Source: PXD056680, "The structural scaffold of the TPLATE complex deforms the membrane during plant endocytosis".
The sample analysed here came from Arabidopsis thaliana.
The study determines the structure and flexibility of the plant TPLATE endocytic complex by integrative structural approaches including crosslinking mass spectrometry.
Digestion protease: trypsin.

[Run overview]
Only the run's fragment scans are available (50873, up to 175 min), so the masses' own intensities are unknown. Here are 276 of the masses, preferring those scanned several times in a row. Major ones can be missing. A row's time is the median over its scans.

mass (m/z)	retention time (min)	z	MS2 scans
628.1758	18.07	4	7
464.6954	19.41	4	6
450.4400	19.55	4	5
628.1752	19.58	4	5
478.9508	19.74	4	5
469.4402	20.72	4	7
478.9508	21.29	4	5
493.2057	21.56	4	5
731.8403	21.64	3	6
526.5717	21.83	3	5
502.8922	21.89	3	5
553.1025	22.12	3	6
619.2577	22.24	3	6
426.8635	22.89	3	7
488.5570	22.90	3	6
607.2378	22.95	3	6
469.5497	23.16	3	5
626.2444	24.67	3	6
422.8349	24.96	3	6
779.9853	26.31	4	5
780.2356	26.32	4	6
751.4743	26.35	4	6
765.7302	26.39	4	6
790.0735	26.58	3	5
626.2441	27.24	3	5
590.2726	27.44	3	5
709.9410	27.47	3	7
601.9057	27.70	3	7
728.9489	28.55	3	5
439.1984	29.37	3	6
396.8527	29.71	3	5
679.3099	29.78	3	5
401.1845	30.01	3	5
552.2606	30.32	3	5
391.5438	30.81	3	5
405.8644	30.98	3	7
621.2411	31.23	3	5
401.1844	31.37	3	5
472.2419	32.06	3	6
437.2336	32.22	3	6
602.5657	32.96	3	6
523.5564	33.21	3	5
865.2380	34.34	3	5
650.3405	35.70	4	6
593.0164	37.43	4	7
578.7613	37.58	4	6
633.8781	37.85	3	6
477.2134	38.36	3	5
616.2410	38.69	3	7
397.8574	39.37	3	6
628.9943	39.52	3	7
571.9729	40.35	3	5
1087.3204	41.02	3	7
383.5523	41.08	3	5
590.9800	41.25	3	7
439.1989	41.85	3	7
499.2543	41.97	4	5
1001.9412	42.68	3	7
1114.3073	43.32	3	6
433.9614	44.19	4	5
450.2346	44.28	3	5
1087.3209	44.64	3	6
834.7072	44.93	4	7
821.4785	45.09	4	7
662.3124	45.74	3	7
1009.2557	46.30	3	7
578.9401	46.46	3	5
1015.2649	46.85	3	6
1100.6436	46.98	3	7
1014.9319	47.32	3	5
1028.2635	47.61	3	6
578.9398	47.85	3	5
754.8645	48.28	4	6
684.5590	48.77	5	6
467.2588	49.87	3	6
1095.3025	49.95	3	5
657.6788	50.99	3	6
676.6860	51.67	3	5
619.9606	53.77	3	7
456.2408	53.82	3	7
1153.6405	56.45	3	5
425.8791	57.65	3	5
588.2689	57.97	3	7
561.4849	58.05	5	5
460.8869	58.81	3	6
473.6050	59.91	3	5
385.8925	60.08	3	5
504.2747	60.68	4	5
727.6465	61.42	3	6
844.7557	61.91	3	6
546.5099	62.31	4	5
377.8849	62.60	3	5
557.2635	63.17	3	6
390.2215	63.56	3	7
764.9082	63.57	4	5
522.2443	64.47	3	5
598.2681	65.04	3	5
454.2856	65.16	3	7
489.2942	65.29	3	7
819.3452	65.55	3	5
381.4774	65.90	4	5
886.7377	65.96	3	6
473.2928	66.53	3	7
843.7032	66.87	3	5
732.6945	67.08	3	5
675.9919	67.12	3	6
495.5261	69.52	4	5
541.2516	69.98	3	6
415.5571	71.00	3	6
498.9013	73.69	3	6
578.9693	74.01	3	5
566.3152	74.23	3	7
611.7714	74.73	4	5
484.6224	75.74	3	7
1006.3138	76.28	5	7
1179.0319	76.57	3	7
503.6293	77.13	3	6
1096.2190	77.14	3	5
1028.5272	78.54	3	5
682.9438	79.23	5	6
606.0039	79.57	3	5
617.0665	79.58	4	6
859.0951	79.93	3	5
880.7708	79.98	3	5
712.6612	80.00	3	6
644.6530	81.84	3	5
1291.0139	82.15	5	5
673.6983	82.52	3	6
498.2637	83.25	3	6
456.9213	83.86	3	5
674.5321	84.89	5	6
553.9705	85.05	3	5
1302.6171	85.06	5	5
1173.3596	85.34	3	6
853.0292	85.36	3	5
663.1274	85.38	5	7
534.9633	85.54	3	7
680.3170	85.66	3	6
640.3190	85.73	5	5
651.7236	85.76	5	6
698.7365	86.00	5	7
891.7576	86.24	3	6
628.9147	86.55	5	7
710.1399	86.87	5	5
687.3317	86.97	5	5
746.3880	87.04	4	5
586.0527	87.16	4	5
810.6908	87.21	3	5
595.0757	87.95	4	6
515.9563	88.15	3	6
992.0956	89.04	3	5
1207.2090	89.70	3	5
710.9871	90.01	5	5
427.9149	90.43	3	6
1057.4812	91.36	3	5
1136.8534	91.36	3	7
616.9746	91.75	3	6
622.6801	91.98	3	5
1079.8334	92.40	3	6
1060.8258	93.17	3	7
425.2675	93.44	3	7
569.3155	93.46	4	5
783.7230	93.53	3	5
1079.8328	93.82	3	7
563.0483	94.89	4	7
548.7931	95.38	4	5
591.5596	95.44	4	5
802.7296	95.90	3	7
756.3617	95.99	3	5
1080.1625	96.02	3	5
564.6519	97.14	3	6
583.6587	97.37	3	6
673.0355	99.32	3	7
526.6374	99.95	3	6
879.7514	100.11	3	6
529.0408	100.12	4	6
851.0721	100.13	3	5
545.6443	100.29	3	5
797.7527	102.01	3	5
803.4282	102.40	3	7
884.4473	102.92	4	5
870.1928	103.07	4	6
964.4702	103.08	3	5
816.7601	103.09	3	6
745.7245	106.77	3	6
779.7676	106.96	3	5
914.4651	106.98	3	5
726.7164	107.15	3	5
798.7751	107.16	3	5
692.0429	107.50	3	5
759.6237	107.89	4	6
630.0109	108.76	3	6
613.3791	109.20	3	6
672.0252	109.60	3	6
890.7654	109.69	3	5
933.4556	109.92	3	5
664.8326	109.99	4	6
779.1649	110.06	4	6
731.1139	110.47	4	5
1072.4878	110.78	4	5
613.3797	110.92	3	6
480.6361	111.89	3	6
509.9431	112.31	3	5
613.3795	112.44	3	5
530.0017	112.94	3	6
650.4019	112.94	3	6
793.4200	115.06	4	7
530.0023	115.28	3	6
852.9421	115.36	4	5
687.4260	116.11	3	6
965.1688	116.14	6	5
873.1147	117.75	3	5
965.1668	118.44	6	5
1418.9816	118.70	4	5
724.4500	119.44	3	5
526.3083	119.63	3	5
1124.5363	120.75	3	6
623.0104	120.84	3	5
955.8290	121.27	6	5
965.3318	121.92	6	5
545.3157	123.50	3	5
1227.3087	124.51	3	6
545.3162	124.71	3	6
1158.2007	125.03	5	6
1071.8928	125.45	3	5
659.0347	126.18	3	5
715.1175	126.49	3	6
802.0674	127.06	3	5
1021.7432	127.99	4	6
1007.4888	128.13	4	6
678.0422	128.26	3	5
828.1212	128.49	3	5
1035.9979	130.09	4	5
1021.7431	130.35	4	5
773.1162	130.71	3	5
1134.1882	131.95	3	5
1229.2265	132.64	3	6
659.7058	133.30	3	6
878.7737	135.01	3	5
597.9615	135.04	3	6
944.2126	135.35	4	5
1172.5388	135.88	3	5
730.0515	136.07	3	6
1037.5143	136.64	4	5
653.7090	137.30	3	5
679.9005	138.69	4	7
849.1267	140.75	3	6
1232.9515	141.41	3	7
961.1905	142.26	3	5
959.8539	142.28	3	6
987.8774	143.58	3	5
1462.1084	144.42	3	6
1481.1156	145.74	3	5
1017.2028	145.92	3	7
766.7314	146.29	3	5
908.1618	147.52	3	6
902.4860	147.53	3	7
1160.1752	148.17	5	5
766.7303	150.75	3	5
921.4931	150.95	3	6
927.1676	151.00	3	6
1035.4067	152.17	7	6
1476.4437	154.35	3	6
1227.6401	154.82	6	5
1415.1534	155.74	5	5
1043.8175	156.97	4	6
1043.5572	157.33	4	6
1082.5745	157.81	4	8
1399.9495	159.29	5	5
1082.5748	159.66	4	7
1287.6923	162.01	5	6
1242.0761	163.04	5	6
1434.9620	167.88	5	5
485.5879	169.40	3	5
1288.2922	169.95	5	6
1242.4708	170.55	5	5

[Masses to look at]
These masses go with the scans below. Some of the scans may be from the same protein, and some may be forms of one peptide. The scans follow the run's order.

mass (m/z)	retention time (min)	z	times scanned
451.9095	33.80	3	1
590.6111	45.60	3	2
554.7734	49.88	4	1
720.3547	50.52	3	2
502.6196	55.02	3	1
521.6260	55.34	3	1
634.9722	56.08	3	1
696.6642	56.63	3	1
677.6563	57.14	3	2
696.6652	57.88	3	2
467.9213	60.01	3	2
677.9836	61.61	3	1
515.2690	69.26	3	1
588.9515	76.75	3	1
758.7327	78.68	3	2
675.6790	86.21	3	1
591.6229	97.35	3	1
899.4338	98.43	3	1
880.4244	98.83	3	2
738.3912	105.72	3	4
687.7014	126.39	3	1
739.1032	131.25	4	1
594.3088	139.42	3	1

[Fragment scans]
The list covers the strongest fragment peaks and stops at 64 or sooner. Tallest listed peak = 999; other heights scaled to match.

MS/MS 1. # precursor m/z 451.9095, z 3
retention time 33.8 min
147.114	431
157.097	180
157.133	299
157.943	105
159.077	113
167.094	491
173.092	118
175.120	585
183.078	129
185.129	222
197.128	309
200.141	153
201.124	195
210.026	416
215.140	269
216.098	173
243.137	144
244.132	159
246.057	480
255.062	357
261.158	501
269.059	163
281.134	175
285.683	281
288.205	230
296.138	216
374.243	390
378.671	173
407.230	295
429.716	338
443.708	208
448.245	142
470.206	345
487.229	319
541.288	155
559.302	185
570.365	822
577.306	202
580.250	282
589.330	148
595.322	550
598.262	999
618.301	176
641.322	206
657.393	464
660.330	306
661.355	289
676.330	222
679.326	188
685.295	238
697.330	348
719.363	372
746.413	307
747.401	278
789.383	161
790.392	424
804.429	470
Identified fragments:
ion	m/z
y1 +K	147.114
y2 +N	261.158
y3 +I	374.243
y5 +PV	570.365
y5²⁺	285.683
y6 +S	657.393
b2 +H(+57.02)T	296.138
b4 +SS	470.206
b5 +Q	598.262
b6 +V	697.330
y2-NH3	244.132
b5-H2O	580.250
b6-H2O	679.326
a1	167.094
Peptide call: H(+57.02)TSSQVSPVINK - 0.50; or (+57.02)-HTSSQVSPVINK - 0.25

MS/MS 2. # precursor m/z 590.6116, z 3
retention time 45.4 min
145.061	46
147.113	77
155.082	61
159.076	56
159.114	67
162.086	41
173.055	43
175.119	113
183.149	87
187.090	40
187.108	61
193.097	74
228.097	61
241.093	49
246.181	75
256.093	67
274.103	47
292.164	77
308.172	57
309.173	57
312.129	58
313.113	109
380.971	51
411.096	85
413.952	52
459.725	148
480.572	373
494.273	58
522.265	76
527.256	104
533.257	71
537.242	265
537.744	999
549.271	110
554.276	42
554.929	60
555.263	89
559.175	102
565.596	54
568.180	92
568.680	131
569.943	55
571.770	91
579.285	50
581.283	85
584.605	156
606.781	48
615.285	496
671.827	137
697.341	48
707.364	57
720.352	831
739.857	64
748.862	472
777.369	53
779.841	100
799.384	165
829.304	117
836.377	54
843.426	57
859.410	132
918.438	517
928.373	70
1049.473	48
Identified fragments:
ion	m/z
y1 +R	175.119
y5	549.271
y9	918.438
y9²⁺	459.725
y11²⁺ +SH	571.770
y12²⁺ +S	615.285
y13²⁺ +I	671.827
y14²⁺ +P	720.352
y15²⁺ +G	748.862
y16²⁺ +T	799.384
y16³⁺	533.257
b2 +GD	173.055
b3 +T	274.103
y15-H2O²⁺	739.857
b3-H2O	256.093
b4-H2O	313.113
a2	145.061
p-H2O³⁺	584.605
int(GP)	155.082
int(TG)	159.076
int(SSH)	312.129
int(PISSH)	522.265
Peptide call: GDTGPISSHPNSAGGYPR - 0.99

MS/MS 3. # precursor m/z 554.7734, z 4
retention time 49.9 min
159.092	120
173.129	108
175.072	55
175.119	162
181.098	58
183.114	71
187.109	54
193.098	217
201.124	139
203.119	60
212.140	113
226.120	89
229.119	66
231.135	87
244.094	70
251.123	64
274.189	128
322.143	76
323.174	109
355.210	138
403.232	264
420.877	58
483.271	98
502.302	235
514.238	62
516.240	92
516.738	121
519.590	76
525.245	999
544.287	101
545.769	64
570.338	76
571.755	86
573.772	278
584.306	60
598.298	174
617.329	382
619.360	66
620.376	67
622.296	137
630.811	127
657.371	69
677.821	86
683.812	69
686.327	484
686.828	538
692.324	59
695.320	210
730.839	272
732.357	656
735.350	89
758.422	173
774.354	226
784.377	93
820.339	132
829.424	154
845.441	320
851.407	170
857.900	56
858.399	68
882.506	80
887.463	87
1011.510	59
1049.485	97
Identified fragments:
ion	m/z
y1 +R	175.119
y2 +V	274.189
y3 +E	403.232
y4 +V	502.302
y5 +D	617.329
y6 +D	732.357
y7 +I	845.441
y10²⁺ +PPQ	584.306
b9	1049.485
b9²⁺	525.245
b10²⁺ +P	573.772
b11²⁺ +P	622.296
b12²⁺ +Q	686.327
b15²⁺ +IDD	857.900
y14-NH3²⁺	851.407
b2-H2O	212.140
b9-H2O²⁺	516.240
b12-NH3²⁺	677.821
int(ID-CO)	201.124
int(PQ)	226.120
int(ID)	229.119
int(PPQ)	323.174
b12²⁺ iso1	686.828
b15²⁺ iso1	858.399
Peptide call: KTPGNDH(+57.02)QNPPQIDDVEVR - 0.55; or KTPGND(+57.02)HQNPPQIDDVEVR - 0.05

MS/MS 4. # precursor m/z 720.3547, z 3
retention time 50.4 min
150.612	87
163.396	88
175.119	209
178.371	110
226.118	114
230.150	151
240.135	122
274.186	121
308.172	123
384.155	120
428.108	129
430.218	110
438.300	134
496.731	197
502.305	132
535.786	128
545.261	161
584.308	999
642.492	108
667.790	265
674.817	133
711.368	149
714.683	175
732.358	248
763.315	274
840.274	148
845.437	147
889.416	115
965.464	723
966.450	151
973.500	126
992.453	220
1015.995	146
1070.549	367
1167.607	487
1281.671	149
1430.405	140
Identified fragments:
ion	m/z
y1 +R	175.119
y2 +V	274.186
y4 +VE	502.305
y6 +DD	732.358
y7 +I	845.437
y8 +Q	973.500
y9 +P	1070.549
y9²⁺	535.786
y10 +P	1167.607
y10²⁺	584.308
y11 +N	1281.671
y17²⁺	965.464
y18²⁺ +T	1015.995
b2 +KT	230.150
b9	992.453
b9²⁺	496.731
b10²⁺ +P	545.261
p-NH3³⁺	714.683
int(PQ)	226.118
int(PGND)	384.155
Peptide call: KTPGNDHQNPPQIDDVEVR - 0.99

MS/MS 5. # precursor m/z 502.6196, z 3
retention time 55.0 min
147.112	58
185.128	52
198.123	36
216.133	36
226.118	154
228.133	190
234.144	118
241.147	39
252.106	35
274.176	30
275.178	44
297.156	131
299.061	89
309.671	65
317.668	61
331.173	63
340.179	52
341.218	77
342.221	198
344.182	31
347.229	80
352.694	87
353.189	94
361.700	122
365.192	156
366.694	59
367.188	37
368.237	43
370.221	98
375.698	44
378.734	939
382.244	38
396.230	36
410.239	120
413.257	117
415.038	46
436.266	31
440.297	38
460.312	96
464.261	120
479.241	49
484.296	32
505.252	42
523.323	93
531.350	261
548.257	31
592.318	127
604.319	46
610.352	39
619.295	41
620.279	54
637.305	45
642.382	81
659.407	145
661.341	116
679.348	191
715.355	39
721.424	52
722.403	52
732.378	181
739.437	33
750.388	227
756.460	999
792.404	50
Identified fragments:
ion	m/z
y1 +K	147.112
y2 +S	234.144
y3 +L	347.229
y4 +L	460.312
y5 +A	531.350
y6 +Q	659.407
y7 +P	756.460
y7²⁺	378.734
b2 +LN	228.133
b3 +H	365.192
b4 +V	464.261
b5 +Q	592.318
b6 +S	679.348
b6²⁺	340.179
b7 +A	750.388
b7²⁺	375.698
y2-H2O	216.133
y6-NH3	642.382
y7-NH3	739.437
y7-NH3²⁺	370.221
b6-H2O	661.341
b6-H2O²⁺	331.173
b7-H2O	732.378
b7-H2O²⁺	366.694
b7-NH3²⁺	367.188
a4	436.266
int(AL)	185.128
int(PQ-CO)	198.123
int(PQ)	226.118
int(NH)	252.106
int(APQ)	297.156
int(PQAL)	410.239
int(PQALL)	523.323
int(PQALLS)	610.352
Peptide call: LNHVQSAPQALLSK - 0.99

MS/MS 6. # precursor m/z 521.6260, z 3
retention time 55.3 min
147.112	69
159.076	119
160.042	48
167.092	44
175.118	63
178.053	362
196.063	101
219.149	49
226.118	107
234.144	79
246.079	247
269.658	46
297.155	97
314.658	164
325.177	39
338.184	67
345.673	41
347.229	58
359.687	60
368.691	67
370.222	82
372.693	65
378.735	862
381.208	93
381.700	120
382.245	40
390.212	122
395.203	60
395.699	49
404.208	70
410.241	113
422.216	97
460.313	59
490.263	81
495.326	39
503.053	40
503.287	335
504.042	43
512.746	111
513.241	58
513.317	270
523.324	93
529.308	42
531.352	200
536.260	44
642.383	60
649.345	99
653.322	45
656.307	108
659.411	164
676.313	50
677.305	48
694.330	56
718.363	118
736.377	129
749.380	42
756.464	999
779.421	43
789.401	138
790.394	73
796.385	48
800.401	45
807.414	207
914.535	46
Identified fragments:
ion	m/z
y1 +K	147.112
y2 +S	234.144
y3 +L	347.229
y4 +L	460.313
y5 +A	531.352
y6 +Q	659.411
y7 +P	756.464
y7²⁺	378.735
y9 +SA	914.535
b3 +LNH(+57.02)	422.216
b5 +VQ	649.345
b5²⁺	325.177
b6 +S	736.377
b6²⁺	368.691
b7 +A	807.414
b7²⁺	404.208
y6-NH3	642.383
y7-NH3²⁺	370.222
b6-H2O	718.363
b6-H2O²⁺	359.687
b7-H2O	789.401
b7-NH3	790.394
b7-H2O²⁺	395.203
b7-NH3²⁺	395.699
a7	779.421
int(SA)	159.076
int(PQ)	226.118
int(APQ)	297.155
int(PQAL)	410.241
int(PQALL)	523.324
int(NH(+57.02)VQ)	536.260
Peptide call: LNH(+57.02)VQSAPQALLSK - 0.45; or (+57.02)-LNHVQSAPQALLSK - 0.30

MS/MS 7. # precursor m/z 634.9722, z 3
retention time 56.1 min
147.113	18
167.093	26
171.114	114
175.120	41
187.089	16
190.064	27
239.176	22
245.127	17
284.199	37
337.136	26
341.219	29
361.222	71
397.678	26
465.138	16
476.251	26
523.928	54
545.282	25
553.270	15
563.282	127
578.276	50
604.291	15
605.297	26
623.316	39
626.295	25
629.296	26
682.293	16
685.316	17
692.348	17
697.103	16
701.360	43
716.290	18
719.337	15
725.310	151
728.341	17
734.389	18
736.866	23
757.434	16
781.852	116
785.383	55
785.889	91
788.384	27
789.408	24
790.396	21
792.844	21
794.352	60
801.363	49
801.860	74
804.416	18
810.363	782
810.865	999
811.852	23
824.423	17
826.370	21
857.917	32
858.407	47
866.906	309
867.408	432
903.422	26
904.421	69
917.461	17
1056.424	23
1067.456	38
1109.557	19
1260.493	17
Identified fragments:
ion	m/z
y1 +R	175.120
y3 +VS	361.222
y4 +D	476.251
y5 +S	563.282
y7 +C(+57.02)A	794.352
y7²⁺	397.678
y10 +GSE	1067.456
y13²⁺ +SH(+57.02)T	725.310
y14²⁺ +I	781.852
y15²⁺ +G	810.363
y16²⁺ +I	866.906
y16³⁺	578.276
b2 +GL	171.114
b3 +I	284.199
b4 +G	341.219
b11	1109.557
y2-NH3	245.127
y15-H2O²⁺	801.363
b12-H2O²⁺	626.295
p-NH3³⁺	629.296
y15-H2O²⁺ iso1	801.860
y15²⁺ iso1	810.865
y16²⁺ iso1	867.408
Peptide call: GLIGISH(+57.02)TGSEC(+57.02)ASDVSR - 0.55; or GLIGISHTGSE(+57.02)C(+57.02)ASDVSR - 0.15

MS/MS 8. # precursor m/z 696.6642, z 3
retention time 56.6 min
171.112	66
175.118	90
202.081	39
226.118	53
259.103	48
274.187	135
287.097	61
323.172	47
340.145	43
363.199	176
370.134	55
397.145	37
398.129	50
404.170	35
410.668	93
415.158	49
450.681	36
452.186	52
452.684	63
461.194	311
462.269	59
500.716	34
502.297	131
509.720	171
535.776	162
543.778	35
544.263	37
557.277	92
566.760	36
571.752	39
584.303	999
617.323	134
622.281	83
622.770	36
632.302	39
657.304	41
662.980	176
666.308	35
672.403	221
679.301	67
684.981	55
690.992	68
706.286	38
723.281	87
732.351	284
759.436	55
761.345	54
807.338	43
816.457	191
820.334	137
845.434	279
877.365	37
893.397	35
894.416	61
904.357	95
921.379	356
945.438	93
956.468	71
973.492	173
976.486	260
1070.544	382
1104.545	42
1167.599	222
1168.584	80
Compared with scan 4, this peptide measures about 71.07 Da lighter. Recurring here: that scan's y4, y6, y7, y8, y9, y9²⁺, y10 and y10²⁺. Shifted by that mass, divided by the ion's charge: scan 4's b9 to 921.379 (b8 here), b9²⁺ to 461.194 (b8²⁺ here), b10²⁺ to 509.720 (b9²⁺ here).
Identified fragments:
ion	m/z
y1 +R	175.118
y2 +V	274.187
y4 +VE	502.297
y5 +D	617.323
y6 +D	732.351
y7 +I	845.434
y8 +Q	973.492
y9 +P	1070.544
y9²⁺	535.776
y10 +P	1167.599
y10²⁺	584.303
y16²⁺	945.438
y17³⁺ +P	662.980
b6²⁺	340.145
b7 +Q	807.338
b7²⁺	404.170
b8 +N	921.379
b8²⁺	461.194
b9²⁺ +P	509.720
b11²⁺ +PQ	622.281
y8-NH3	956.468
b8-NH3	904.357
b8-H2O²⁺	452.186
b8-NH3²⁺	452.684
b9-H2O²⁺	500.716
a2	171.112
p-NH3³⁺	690.992
int(PQ)	226.118
int(GND)	287.097
int(PPQ)	323.172
int(PPQIDD)	666.308
int(PGNDH(+57.02)Q)	706.286
Peptide call: TPGNDH(+57.02)QNPPQIDDVEVR - 0.60; or TPGND(+57.02)HQNPPQIDDVEVR - 0.05

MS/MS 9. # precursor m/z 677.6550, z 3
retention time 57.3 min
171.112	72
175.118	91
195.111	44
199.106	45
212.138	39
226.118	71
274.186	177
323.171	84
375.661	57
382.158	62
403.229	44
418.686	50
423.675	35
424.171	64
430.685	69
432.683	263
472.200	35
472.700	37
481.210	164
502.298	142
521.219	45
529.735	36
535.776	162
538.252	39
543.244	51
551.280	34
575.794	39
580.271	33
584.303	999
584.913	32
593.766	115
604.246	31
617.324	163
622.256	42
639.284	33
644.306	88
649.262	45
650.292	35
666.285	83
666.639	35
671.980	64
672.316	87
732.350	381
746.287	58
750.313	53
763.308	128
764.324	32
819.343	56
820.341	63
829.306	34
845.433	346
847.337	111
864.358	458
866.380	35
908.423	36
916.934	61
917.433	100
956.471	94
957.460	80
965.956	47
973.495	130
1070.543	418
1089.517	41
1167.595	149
Against scan 4, this peptide measures about 128.10 Da lighter. The peaks in common include that scan's y4, y6, y7, y8, y9, y9²⁺, y10 and y10²⁺. Moved by the same mass, divided by the ion's charge: scan 4's b9 to 864.358 (b8 here), b9²⁺ to 432.683 (b8²⁺ here), b10²⁺ to 481.210 (b9²⁺ here).
Identified fragments:
ion	m/z
y1 +R	175.118
y2 +V	274.186
y3 +E	403.229
y4 +V	502.298
y5 +D	617.324
y6 +D	732.350
y7 +I	845.433
y8 +Q	973.495
y9 +P	1070.543
y9²⁺	535.776
y10 +P	1167.595
y10²⁺	584.303
y16²⁺	916.934
b2 +TP	199.106
b6	622.256
b7 +Q	750.313
b7²⁺	375.661
b8 +N	864.358
b8²⁺	432.683
b9²⁺ +P	481.210
b10²⁺ +P	529.735
b11²⁺ +Q	593.766
y8-NH3	956.471
y10-NH3²⁺	575.794
y16-NH3²⁺	908.423
b6-H2O	604.246
b8-NH3	847.337
b8-H2O²⁺	423.675
b8-NH3²⁺	424.171
b9-H2O²⁺	472.200
b9-NH3²⁺	472.700
b10-NH3²⁺	521.219
a2	171.112
p-NH3³⁺	671.980
int(PP)	195.111
int(PQ)	226.118
int(PPQ)	323.171
int(PPQID)	551.280
p-NH3³⁺ iso1	672.316
y16²⁺ iso1	917.433
Peptide call: TPGNDHQNPPQIDDVEVR - 0.99

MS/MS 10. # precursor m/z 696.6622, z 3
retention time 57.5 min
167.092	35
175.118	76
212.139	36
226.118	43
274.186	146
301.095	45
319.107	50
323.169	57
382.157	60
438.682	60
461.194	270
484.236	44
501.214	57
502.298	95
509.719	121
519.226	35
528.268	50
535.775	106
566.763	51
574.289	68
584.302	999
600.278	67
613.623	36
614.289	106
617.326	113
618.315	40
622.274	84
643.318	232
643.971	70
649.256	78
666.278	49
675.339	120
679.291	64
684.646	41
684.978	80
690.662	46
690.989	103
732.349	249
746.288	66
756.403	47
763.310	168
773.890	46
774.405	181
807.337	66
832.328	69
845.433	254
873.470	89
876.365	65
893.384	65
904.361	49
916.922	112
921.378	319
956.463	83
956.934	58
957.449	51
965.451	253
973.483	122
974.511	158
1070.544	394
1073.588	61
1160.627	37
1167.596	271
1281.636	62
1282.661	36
Against scan 9, this peptide measures about 57.02 Da heavier. The peaks in common include scan 9's y6, y7, y8, y9, y9²⁺, y10, y10²⁺ and y16²⁺. Shifted by that mass, divided by the ion's charge: scan 9's b7 to 807.337, b8 to 921.378, b8²⁺ to 461.194, b9²⁺ to 509.719, b11²⁺ to 622.274.
Identified fragments:
ion	m/z
y1 +R	175.118
y2 +V	274.186
y4 +VE	502.298
y5 +D	617.326
y6 +D	732.349
y7 +I	845.433
y8 +Q	973.483
y9 +P	1070.544
y9²⁺	535.775
y10 +P	1167.596
y10²⁺	584.302
y11 +N	1281.636
y13²⁺ +HQ	773.890
y16²⁺ +GND	916.922
y17²⁺ +P	965.451
y17³⁺	643.971
b7	807.337
b8 +N	921.378
b8²⁺	461.194
b9²⁺ +P	509.719
b11²⁺ +PQ	622.274
y8-NH3	956.463
y17-NH3²⁺	956.934
b8-NH3	904.361
a8	893.384
p-H2O³⁺	690.662
p-NH3³⁺	690.989
int(PQ)	226.118
int(PPQ)	323.169
Peptide call: (+57.02)-TPGNDHQNPPQIDDVEVR - 0.85

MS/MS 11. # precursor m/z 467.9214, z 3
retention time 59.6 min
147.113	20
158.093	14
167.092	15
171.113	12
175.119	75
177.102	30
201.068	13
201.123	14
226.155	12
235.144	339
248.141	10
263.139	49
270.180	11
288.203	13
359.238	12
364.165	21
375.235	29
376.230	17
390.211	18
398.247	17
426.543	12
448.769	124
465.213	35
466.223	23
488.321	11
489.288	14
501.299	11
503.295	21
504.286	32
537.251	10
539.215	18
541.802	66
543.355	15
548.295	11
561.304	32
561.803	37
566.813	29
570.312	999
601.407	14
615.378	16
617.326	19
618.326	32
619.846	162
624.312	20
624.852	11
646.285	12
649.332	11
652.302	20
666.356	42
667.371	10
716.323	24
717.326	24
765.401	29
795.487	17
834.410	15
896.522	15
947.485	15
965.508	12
Identified fragments:
ion	m/z
y1 +R	175.119
y2 +I	288.203
y3 +S	375.235
y4 +I	488.321
y5 +I	601.407
y6 +H(+57.02)	795.487
y6²⁺	398.247
y7²⁺ +T	448.769
y9²⁺ +GE	541.802
y10²⁺ +G	570.312
y11²⁺ +V	619.846
b2 +YV	263.139
y1-NH3	158.093
y8-H2O²⁺	504.286
y10-H2O²⁺	561.304
y10-NH3²⁺	561.803
a2	235.144
int(IS)	201.123
Peptide call: YVGGETH(+57.02)IISIR - 0.90

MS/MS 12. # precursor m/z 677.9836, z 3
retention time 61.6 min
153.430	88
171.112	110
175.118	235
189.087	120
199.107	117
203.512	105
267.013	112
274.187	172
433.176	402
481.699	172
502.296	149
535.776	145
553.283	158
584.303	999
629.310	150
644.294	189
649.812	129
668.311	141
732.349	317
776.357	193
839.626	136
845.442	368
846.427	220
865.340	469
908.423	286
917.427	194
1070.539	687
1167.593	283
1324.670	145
Against scan 9, this peptide measures about 0.99 Da heavier. Recurring here: scan 9's y2, y4, y6, y7, y9, y9²⁺, y10 and y10²⁺. Shifted by that mass, divided by the ion's charge: that scan's b8 to 865.340, b8²⁺ to 433.176, b9²⁺ to 481.699, y16²⁺ to 917.427.
Identified fragments:
ion	m/z
y1 +R	175.118
y2 +V	274.187
y4 +VE	502.296
y6 +DD	732.349
y7 +I	845.442
y9 +PQ	1070.539
y9²⁺	535.776
y10 +P	1167.593
y10²⁺	584.303
y16²⁺	917.427
b2 +TP	199.107
b8	865.340
b8²⁺	433.176
b9²⁺ +P	481.699
y16-H2O²⁺	908.423
a2	171.112
Peptide call: TPGN(+0.98)DHQNPPQIDDVEVR - 0.55; or TPGNDHQN(+0.98)PPQIDDVEVR - 0.25

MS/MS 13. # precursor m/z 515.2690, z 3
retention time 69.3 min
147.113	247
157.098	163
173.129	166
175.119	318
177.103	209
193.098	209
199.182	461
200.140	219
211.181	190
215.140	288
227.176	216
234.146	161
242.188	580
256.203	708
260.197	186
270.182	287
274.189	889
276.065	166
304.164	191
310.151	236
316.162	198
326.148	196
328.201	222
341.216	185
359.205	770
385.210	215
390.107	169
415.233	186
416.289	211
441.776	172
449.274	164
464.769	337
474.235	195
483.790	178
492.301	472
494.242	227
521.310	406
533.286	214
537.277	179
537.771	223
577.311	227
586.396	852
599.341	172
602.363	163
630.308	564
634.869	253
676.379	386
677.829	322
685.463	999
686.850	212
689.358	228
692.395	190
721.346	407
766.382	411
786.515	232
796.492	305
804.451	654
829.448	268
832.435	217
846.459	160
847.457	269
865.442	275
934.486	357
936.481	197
Identified fragments:
ion	m/z
y1 +R	175.119
y3 +PS	359.205
y4 +D	474.235
y7 +NLK	829.448
y7²⁺	415.233
y8²⁺ +V	464.769
y9²⁺ +L	521.310
y11²⁺ +NL	634.869
y12²⁺ +D	692.395
b2 +C(+57.02)D	276.065
b3 +N	390.107
Peptide call: C(+57.02)DNLLVNLKDPSR - 0.99

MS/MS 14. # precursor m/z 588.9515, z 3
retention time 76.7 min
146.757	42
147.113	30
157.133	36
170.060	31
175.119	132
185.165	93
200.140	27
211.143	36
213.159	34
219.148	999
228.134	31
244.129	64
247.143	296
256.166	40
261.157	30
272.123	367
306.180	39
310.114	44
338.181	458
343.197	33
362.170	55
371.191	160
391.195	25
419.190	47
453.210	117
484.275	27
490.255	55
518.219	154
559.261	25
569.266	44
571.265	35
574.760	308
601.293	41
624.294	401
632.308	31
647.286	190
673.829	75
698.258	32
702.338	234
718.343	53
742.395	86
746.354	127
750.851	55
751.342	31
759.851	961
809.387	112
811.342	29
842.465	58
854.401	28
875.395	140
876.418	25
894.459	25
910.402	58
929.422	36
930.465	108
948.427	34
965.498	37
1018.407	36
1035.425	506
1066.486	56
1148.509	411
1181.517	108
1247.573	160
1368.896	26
Identified fragments:
ion	m/z
y1 +R	175.119
y2 +Y	338.181
y3 +D	453.210
y4 +H(+57.02)	647.286
y5 +V	746.354
y6 +E	875.395
y7 +C(+57.02)	1035.425
y7²⁺	518.219
y8 +I	1148.509
y8²⁺	574.760
y9 +V	1247.573
y9²⁺	624.294
y10²⁺ +V	673.829
y11²⁺ +G	702.338
y12²⁺ +D	759.851
y13²⁺ +V	809.387
b2 +FV	247.143
b3 +D	362.170
b4 +G	419.190
y7-NH3	1018.407
y12-H2O²⁺	750.851
y12-NH3²⁺	751.342
a2	219.148
a4	391.195
int(VI-CO)	185.165
int(VI)	213.159
int(GVV)	256.166
int(VDG)	272.123
int(H(+57.02)D)	310.114
int(VDGV)	371.191
Peptide call: FVDGVVIC(+57.02)EVH(+57.02)DYR - 0.90

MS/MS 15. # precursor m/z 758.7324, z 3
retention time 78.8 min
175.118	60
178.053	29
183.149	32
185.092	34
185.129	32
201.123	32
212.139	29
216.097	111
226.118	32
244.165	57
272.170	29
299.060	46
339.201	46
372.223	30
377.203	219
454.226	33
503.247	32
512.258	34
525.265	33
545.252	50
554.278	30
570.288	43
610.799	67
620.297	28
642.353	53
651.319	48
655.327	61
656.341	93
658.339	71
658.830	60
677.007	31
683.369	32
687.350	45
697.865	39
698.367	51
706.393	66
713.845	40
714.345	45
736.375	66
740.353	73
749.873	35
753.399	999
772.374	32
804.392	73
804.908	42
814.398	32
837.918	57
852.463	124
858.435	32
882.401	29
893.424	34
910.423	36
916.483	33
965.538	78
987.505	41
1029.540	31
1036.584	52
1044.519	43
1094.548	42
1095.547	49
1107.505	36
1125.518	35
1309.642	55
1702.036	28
Identified fragments:
ion	m/z
y1 +R	175.118
y5	656.341
y6 +P	753.399
y6²⁺	377.203
y7 +V	852.463
y8 +L	965.538
y9 +A	1036.584
b2 +SQ	216.097
b7	740.353
b11	1125.518
b13 +LA	1309.642
y6-NH3	736.375
b11-H2O	1107.505
int(LA)	185.129
int(SL)	201.123
int(QP)	226.118
int(QPL)	339.201
int(PLQD)	454.226
int(PLQDA)	525.265
int(PNSSLA)	570.288
Peptide call: SQPLQDAPNSSLALVPPQQQR - 0.90

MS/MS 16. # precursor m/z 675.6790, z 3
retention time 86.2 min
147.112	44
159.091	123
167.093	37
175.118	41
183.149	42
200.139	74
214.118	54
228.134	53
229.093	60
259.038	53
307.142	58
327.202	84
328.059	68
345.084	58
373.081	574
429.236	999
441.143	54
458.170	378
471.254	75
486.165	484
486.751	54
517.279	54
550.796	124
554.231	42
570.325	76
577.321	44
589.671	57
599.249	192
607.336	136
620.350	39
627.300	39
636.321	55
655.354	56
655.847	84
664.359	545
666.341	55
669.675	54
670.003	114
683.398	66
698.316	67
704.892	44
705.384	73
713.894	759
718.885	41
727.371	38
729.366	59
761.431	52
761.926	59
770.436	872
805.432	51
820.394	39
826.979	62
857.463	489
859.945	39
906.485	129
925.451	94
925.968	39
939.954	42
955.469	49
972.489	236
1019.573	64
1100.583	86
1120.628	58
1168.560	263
Identified fragments:
ion	m/z
y1 +K	147.112
y2 +C(+57.02)	307.142
y4 +PI	517.279
y7 +PSR	857.463
y7²⁺	429.236
y8 +D	972.489
y8²⁺	486.751
y9 +K	1100.583
y9²⁺	550.796
y10²⁺ +L	607.336
y11²⁺ +N	664.359
y12²⁺ +V	713.894
y13²⁺ +L	770.436
y14²⁺ +L	826.979
y15³⁺ +N	589.671
b2 +C(+39.99)D	259.038
b3 +N	373.081
b4 +L	486.165
b5 +L	599.249
b6 +V	698.316
b8 +NL	925.451
b10 +KD	1168.560
b15²⁺	859.945
b16²⁺ +C(+57.02)	939.954
y8-NH3	955.469
y11-H2O²⁺	655.354
y11-NH3²⁺	655.847
y12-H2O²⁺	704.892
y12-NH3²⁺	705.384
y13-H2O²⁺	761.431
y13-NH3²⁺	761.926
a3	345.084
a4	458.170
p-H2O³⁺	669.675
p-NH3³⁺	670.003
int(NL-CO)	200.139
int(VN)	214.118
int(NL)	228.134
int(LVN)	327.202
int(NLKD)	471.254
Peptide call: C(+39.99)DNLLVNLKDPSRPIC(+57.02)K - 0.75

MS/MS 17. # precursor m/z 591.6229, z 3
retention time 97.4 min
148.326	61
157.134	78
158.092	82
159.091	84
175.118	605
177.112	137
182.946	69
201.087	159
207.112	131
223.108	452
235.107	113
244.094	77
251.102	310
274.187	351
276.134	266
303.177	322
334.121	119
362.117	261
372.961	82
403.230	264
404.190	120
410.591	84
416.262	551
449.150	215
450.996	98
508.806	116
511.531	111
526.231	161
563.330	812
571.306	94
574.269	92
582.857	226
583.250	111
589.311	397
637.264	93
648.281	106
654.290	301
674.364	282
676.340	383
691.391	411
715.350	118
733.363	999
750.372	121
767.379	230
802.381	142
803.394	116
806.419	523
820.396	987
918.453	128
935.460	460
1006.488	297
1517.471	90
Identified fragments:
ion	m/z
y1 +R	175.118
y2 +Q	303.177
y3 +I	416.262
y4 +F	563.330
y5 +Q	691.391
y6 +D	806.419
y7 +E	935.460
y8 +A	1006.488
b2 +SY	251.102
b4 +FQ	526.231
b5 +Q	654.290
b6 +L	767.379
y1-NH3	158.092
y5-NH3	674.364
b5-NH3	637.264
b7-H2O	820.396
a2	223.108
int(AE)	201.087
int(DQ)	244.094
int(FQ)	276.134
int(FQQ)	404.190
Peptide call: SYFQQLAEDQFIQR - 0.99

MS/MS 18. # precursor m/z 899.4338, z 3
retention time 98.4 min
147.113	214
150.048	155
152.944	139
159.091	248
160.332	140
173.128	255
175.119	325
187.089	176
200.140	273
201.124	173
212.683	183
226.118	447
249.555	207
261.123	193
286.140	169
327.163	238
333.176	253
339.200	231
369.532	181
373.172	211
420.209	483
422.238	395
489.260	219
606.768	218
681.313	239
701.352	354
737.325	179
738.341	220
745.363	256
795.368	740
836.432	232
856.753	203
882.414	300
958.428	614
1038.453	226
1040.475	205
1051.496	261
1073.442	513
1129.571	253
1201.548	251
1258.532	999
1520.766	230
Identified fragments:
ion	m/z
y1 +K	147.113
y2 +E(+57.02)	333.176
y3 +S	420.209
y5 +NF	681.313
y6 +G	738.341
y7 +G	795.368
y8 +Y	958.428
y9 +D	1073.442
y11 +GQ	1258.532
b3 +DGI	286.140
b4 +S	373.172
b7 +TNL	701.352
int(IS-CO)	173.128
int(IS)	201.124
int(PQ)	226.118
int(PQL)	339.200
Peptide call: DGISTNLANPQLTLGQDYGGNFSE(+57.02)K - 0.90

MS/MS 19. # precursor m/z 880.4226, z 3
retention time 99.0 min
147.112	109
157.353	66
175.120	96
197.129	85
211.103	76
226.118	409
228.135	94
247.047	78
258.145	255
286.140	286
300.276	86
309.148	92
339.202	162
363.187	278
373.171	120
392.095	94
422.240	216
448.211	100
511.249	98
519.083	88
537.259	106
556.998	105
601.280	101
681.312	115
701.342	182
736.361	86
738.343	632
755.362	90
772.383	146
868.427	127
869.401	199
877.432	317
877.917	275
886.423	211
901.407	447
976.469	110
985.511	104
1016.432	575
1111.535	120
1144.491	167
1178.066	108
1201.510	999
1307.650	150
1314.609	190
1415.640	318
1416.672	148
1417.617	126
Against scan 18, this peptide measures about 57.03 Da lighter. Recurring here: scan 18's b3, b4, b7 and y1. Moved by the same mass: that scan's y6 to 681.312, y7 to 738.343, y8 to 901.407, y11 to 1201.510.
Identified fragments:
ion	m/z
y1 +K	147.112
y3 +SE	363.187
y6 +GNF	681.312
y7 +G	738.343
y8 +Y	901.407
y9 +D	1016.432
y10 +Q	1144.491
y11 +G	1201.510
y12 +L	1314.609
y13 +T	1415.640
y16²⁺ +PQL	877.432
b3 +DGI	286.140
b4 +S	373.171
b7 +TNL	701.342
b8 +A	772.383
b9 +N	886.423
b11 +PQ	1111.535
b8-NH3	755.362
b9-H2O	868.427
b9-NH3	869.401
b13-H2O	1307.650
a3	258.145
int(PQ)	226.118
int(NL)	228.135
int(PQL)	339.202
Peptide call: DGISTNLANPQLTLGQDYGGNFSEK - 0.99

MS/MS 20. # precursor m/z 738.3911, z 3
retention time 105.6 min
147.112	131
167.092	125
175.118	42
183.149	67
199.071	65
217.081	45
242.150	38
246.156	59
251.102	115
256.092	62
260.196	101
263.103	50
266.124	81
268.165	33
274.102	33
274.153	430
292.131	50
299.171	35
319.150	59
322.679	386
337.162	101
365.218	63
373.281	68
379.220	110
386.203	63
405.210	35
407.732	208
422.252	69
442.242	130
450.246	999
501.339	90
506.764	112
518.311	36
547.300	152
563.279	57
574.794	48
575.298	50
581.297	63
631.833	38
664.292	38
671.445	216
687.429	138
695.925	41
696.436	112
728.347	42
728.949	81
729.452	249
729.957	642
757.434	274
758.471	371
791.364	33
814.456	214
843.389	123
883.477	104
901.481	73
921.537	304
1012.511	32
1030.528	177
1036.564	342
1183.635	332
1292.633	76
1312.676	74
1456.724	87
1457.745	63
Identified fragments:
ion	m/z
y1 +K	147.112
y2 +I	260.196
y3 +I	373.281
y4 +Q	501.339
y6 +GL	671.445
y7 +S	758.471
y8 +Y	921.537
y9 +D	1036.564
y10 +F	1183.635
y11 +E	1312.676
y13 +GS	1456.724
b2 +H(+57.02)A	266.124
b3 +A	337.162
b4 +L	450.246
b5 +P	547.300
b5²⁺	274.153
b6²⁺ +P	322.679
b7 +L	757.434
b7²⁺	379.220
b8 +G	814.456
b8²⁺	407.732
b9 +S	901.481
b10 +E	1030.528
b12 +FD	1292.633
b13²⁺ +Y	728.347
b3-H2O	319.150
b9-H2O	883.477
b9-H2O²⁺	442.242
b10-H2O	1012.511
b10-H2O²⁺	506.764
b15-H2O²⁺	791.364
a1	167.092
a4	422.252
int(SE-H2O)	199.071
int(SE)	217.081
int(LQ)	242.150
int(YS)	251.102
int(GSE-H2O)	256.092
int(FD)	263.103
int(PLG)	268.165
int(GSE)	274.102
int(GLQ)	299.171
int(PPLG)	365.218
int(SGLQ)	386.203
Peptide call: H(+57.02)AALPPLGSEFDYSGLQIIK - 0.65; or (+57.02)-HAALPPLGSEFDYSGLQIIK - 0.10

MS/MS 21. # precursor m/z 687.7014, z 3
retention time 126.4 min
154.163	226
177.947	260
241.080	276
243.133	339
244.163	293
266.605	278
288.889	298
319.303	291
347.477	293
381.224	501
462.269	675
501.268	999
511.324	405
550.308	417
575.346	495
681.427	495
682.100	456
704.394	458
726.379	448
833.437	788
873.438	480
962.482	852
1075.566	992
Identified fragments:
ion	m/z
y4	462.269
y5 +I	575.346
y6 +E	704.394
y7 +E	833.437
y8 +E	962.482
y9 +L	1075.566
b4	501.268
b6 +PQ	726.379
b7 +F	873.438
int(LE)	243.133
Peptide call: (+57.02)-TTQLPQFILEEEISSLR - 0.65

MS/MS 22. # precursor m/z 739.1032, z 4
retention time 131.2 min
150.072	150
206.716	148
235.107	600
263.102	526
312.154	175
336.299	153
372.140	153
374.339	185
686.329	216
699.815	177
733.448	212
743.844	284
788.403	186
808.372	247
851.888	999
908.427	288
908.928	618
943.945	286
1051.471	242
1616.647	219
Identified fragments:
ion	m/z
y13²⁺	686.329
y14²⁺ +D	743.844
y15²⁺ +E	808.372
y16²⁺ +S	851.888
y17²⁺ +I	908.427
y18²⁺ +A	943.945
b2 +DF	263.102
a2	235.107
y17²⁺ iso1	908.928
Peptide call: DFLSEIFSQAISEDTSTVRPYPHDGAA - 0.90

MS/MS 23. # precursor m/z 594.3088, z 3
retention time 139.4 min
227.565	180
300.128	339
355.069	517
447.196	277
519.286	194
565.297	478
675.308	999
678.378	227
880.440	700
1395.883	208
Identified fragments:
ion	m/z
y5	565.297
y6 +I	678.378
y8 +SD	880.440
b2 +(+57.02)-NQ	300.128
b3 +F	447.196
b5 +LD	675.308
Peptide call: (+57.02)-NQFLDLLSDIGFVDK - 0.40

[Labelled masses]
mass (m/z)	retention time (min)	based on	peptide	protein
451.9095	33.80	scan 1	H(+57.02)TSSQVSPVINK (only a guess)	PHL, if the peptide is right
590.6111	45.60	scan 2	GDTGPISSHPNSAGGYPR	PHL
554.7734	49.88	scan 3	KTPGNDH(+57.02)QNPPQIDDVEVR (uncertain)	RAF20, if the peptide is right
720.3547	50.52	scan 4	KTPGNDHQNPPQIDDVEVR	RAF20
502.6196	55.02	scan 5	LNHVQSAPQALLSK	RAF20
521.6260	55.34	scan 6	LNH(+57.02)VQSAPQALLSK (only a guess)	RAF20, if the peptide is right
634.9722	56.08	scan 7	GLIGISH(+57.02)TGSEC(+57.02)ASDVSR (uncertain)	RAF20, if the peptide is right
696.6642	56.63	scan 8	TPGNDH(+57.02)QNPPQIDDVEVR (uncertain)	RAF20, if the peptide is right
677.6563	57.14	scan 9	TPGNDHQNPPQIDDVEVR	RAF20
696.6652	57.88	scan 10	(+57.02)-TPGNDHQNPPQIDDVEVR	RAF20
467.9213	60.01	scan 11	YVGGETH(+57.02)IISIR	RAF20
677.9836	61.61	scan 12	TPGN(+0.98)DHQNPPQIDDVEVR (uncertain)	RAF20, if the peptide is right
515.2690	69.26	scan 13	C(+57.02)DNLLVNLKDPSR	RAF20
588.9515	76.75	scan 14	FVDGVVIC(+57.02)EVH(+57.02)DYR	PHL
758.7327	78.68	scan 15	SQPLQDAPNSSLALVPPQQQR	PHL
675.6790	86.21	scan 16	C(+39.99)DNLLVNLKDPSRPIC(+57.02)K (uncertain)	RAF20, if the peptide is right
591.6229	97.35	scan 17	SYFQQLAEDQFIQR	RAF20
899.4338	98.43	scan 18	DGISTNLANPQLTLGQDYGGNFSE(+57.02)K	RAF20
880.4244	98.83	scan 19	DGISTNLANPQLTLGQDYGGNFSEK	RAF20
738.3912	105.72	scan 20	H(+57.02)AALPPLGSEFDYSGLQIIK (uncertain)	RAF20, if the peptide is right
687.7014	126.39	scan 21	(+57.02)-TTQLPQFILEEEISSLR (uncertain)	At2g35920, if the peptide is right
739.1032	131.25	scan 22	DFLSEIFSQAISEDTSTVRPYPHDGAA	RAF20
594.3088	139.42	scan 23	(+57.02)-NQFLDLLSDIGFVDK (only a guess)	At2g35920, if the peptide is right

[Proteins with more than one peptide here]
- Scans 2, 14 and 15: 3 peptides of Protein PHYTOCHROME-DEPENDENT LATE-FLOWERING (PHL, F4IDB2). These scans cover residues 128-141, 289-309 and 821-838 of its 1325 residues. Scan 1 may belong here too.
- Scans 4, 5, 9, 10, 11, 13, 17, 18, 19 and 22: 8 peptides of RAF-like serine/threonine-protein kinase 20 (RAF20, Q9SAJ2). These scans cover residues 139-152, 198-209, 527-545, 783-809, 823-836, 869-893 and 1096-1108 of its 1248 residues. Scans 3, 6, 7, 8, 12, 16 and 20 may belong here too.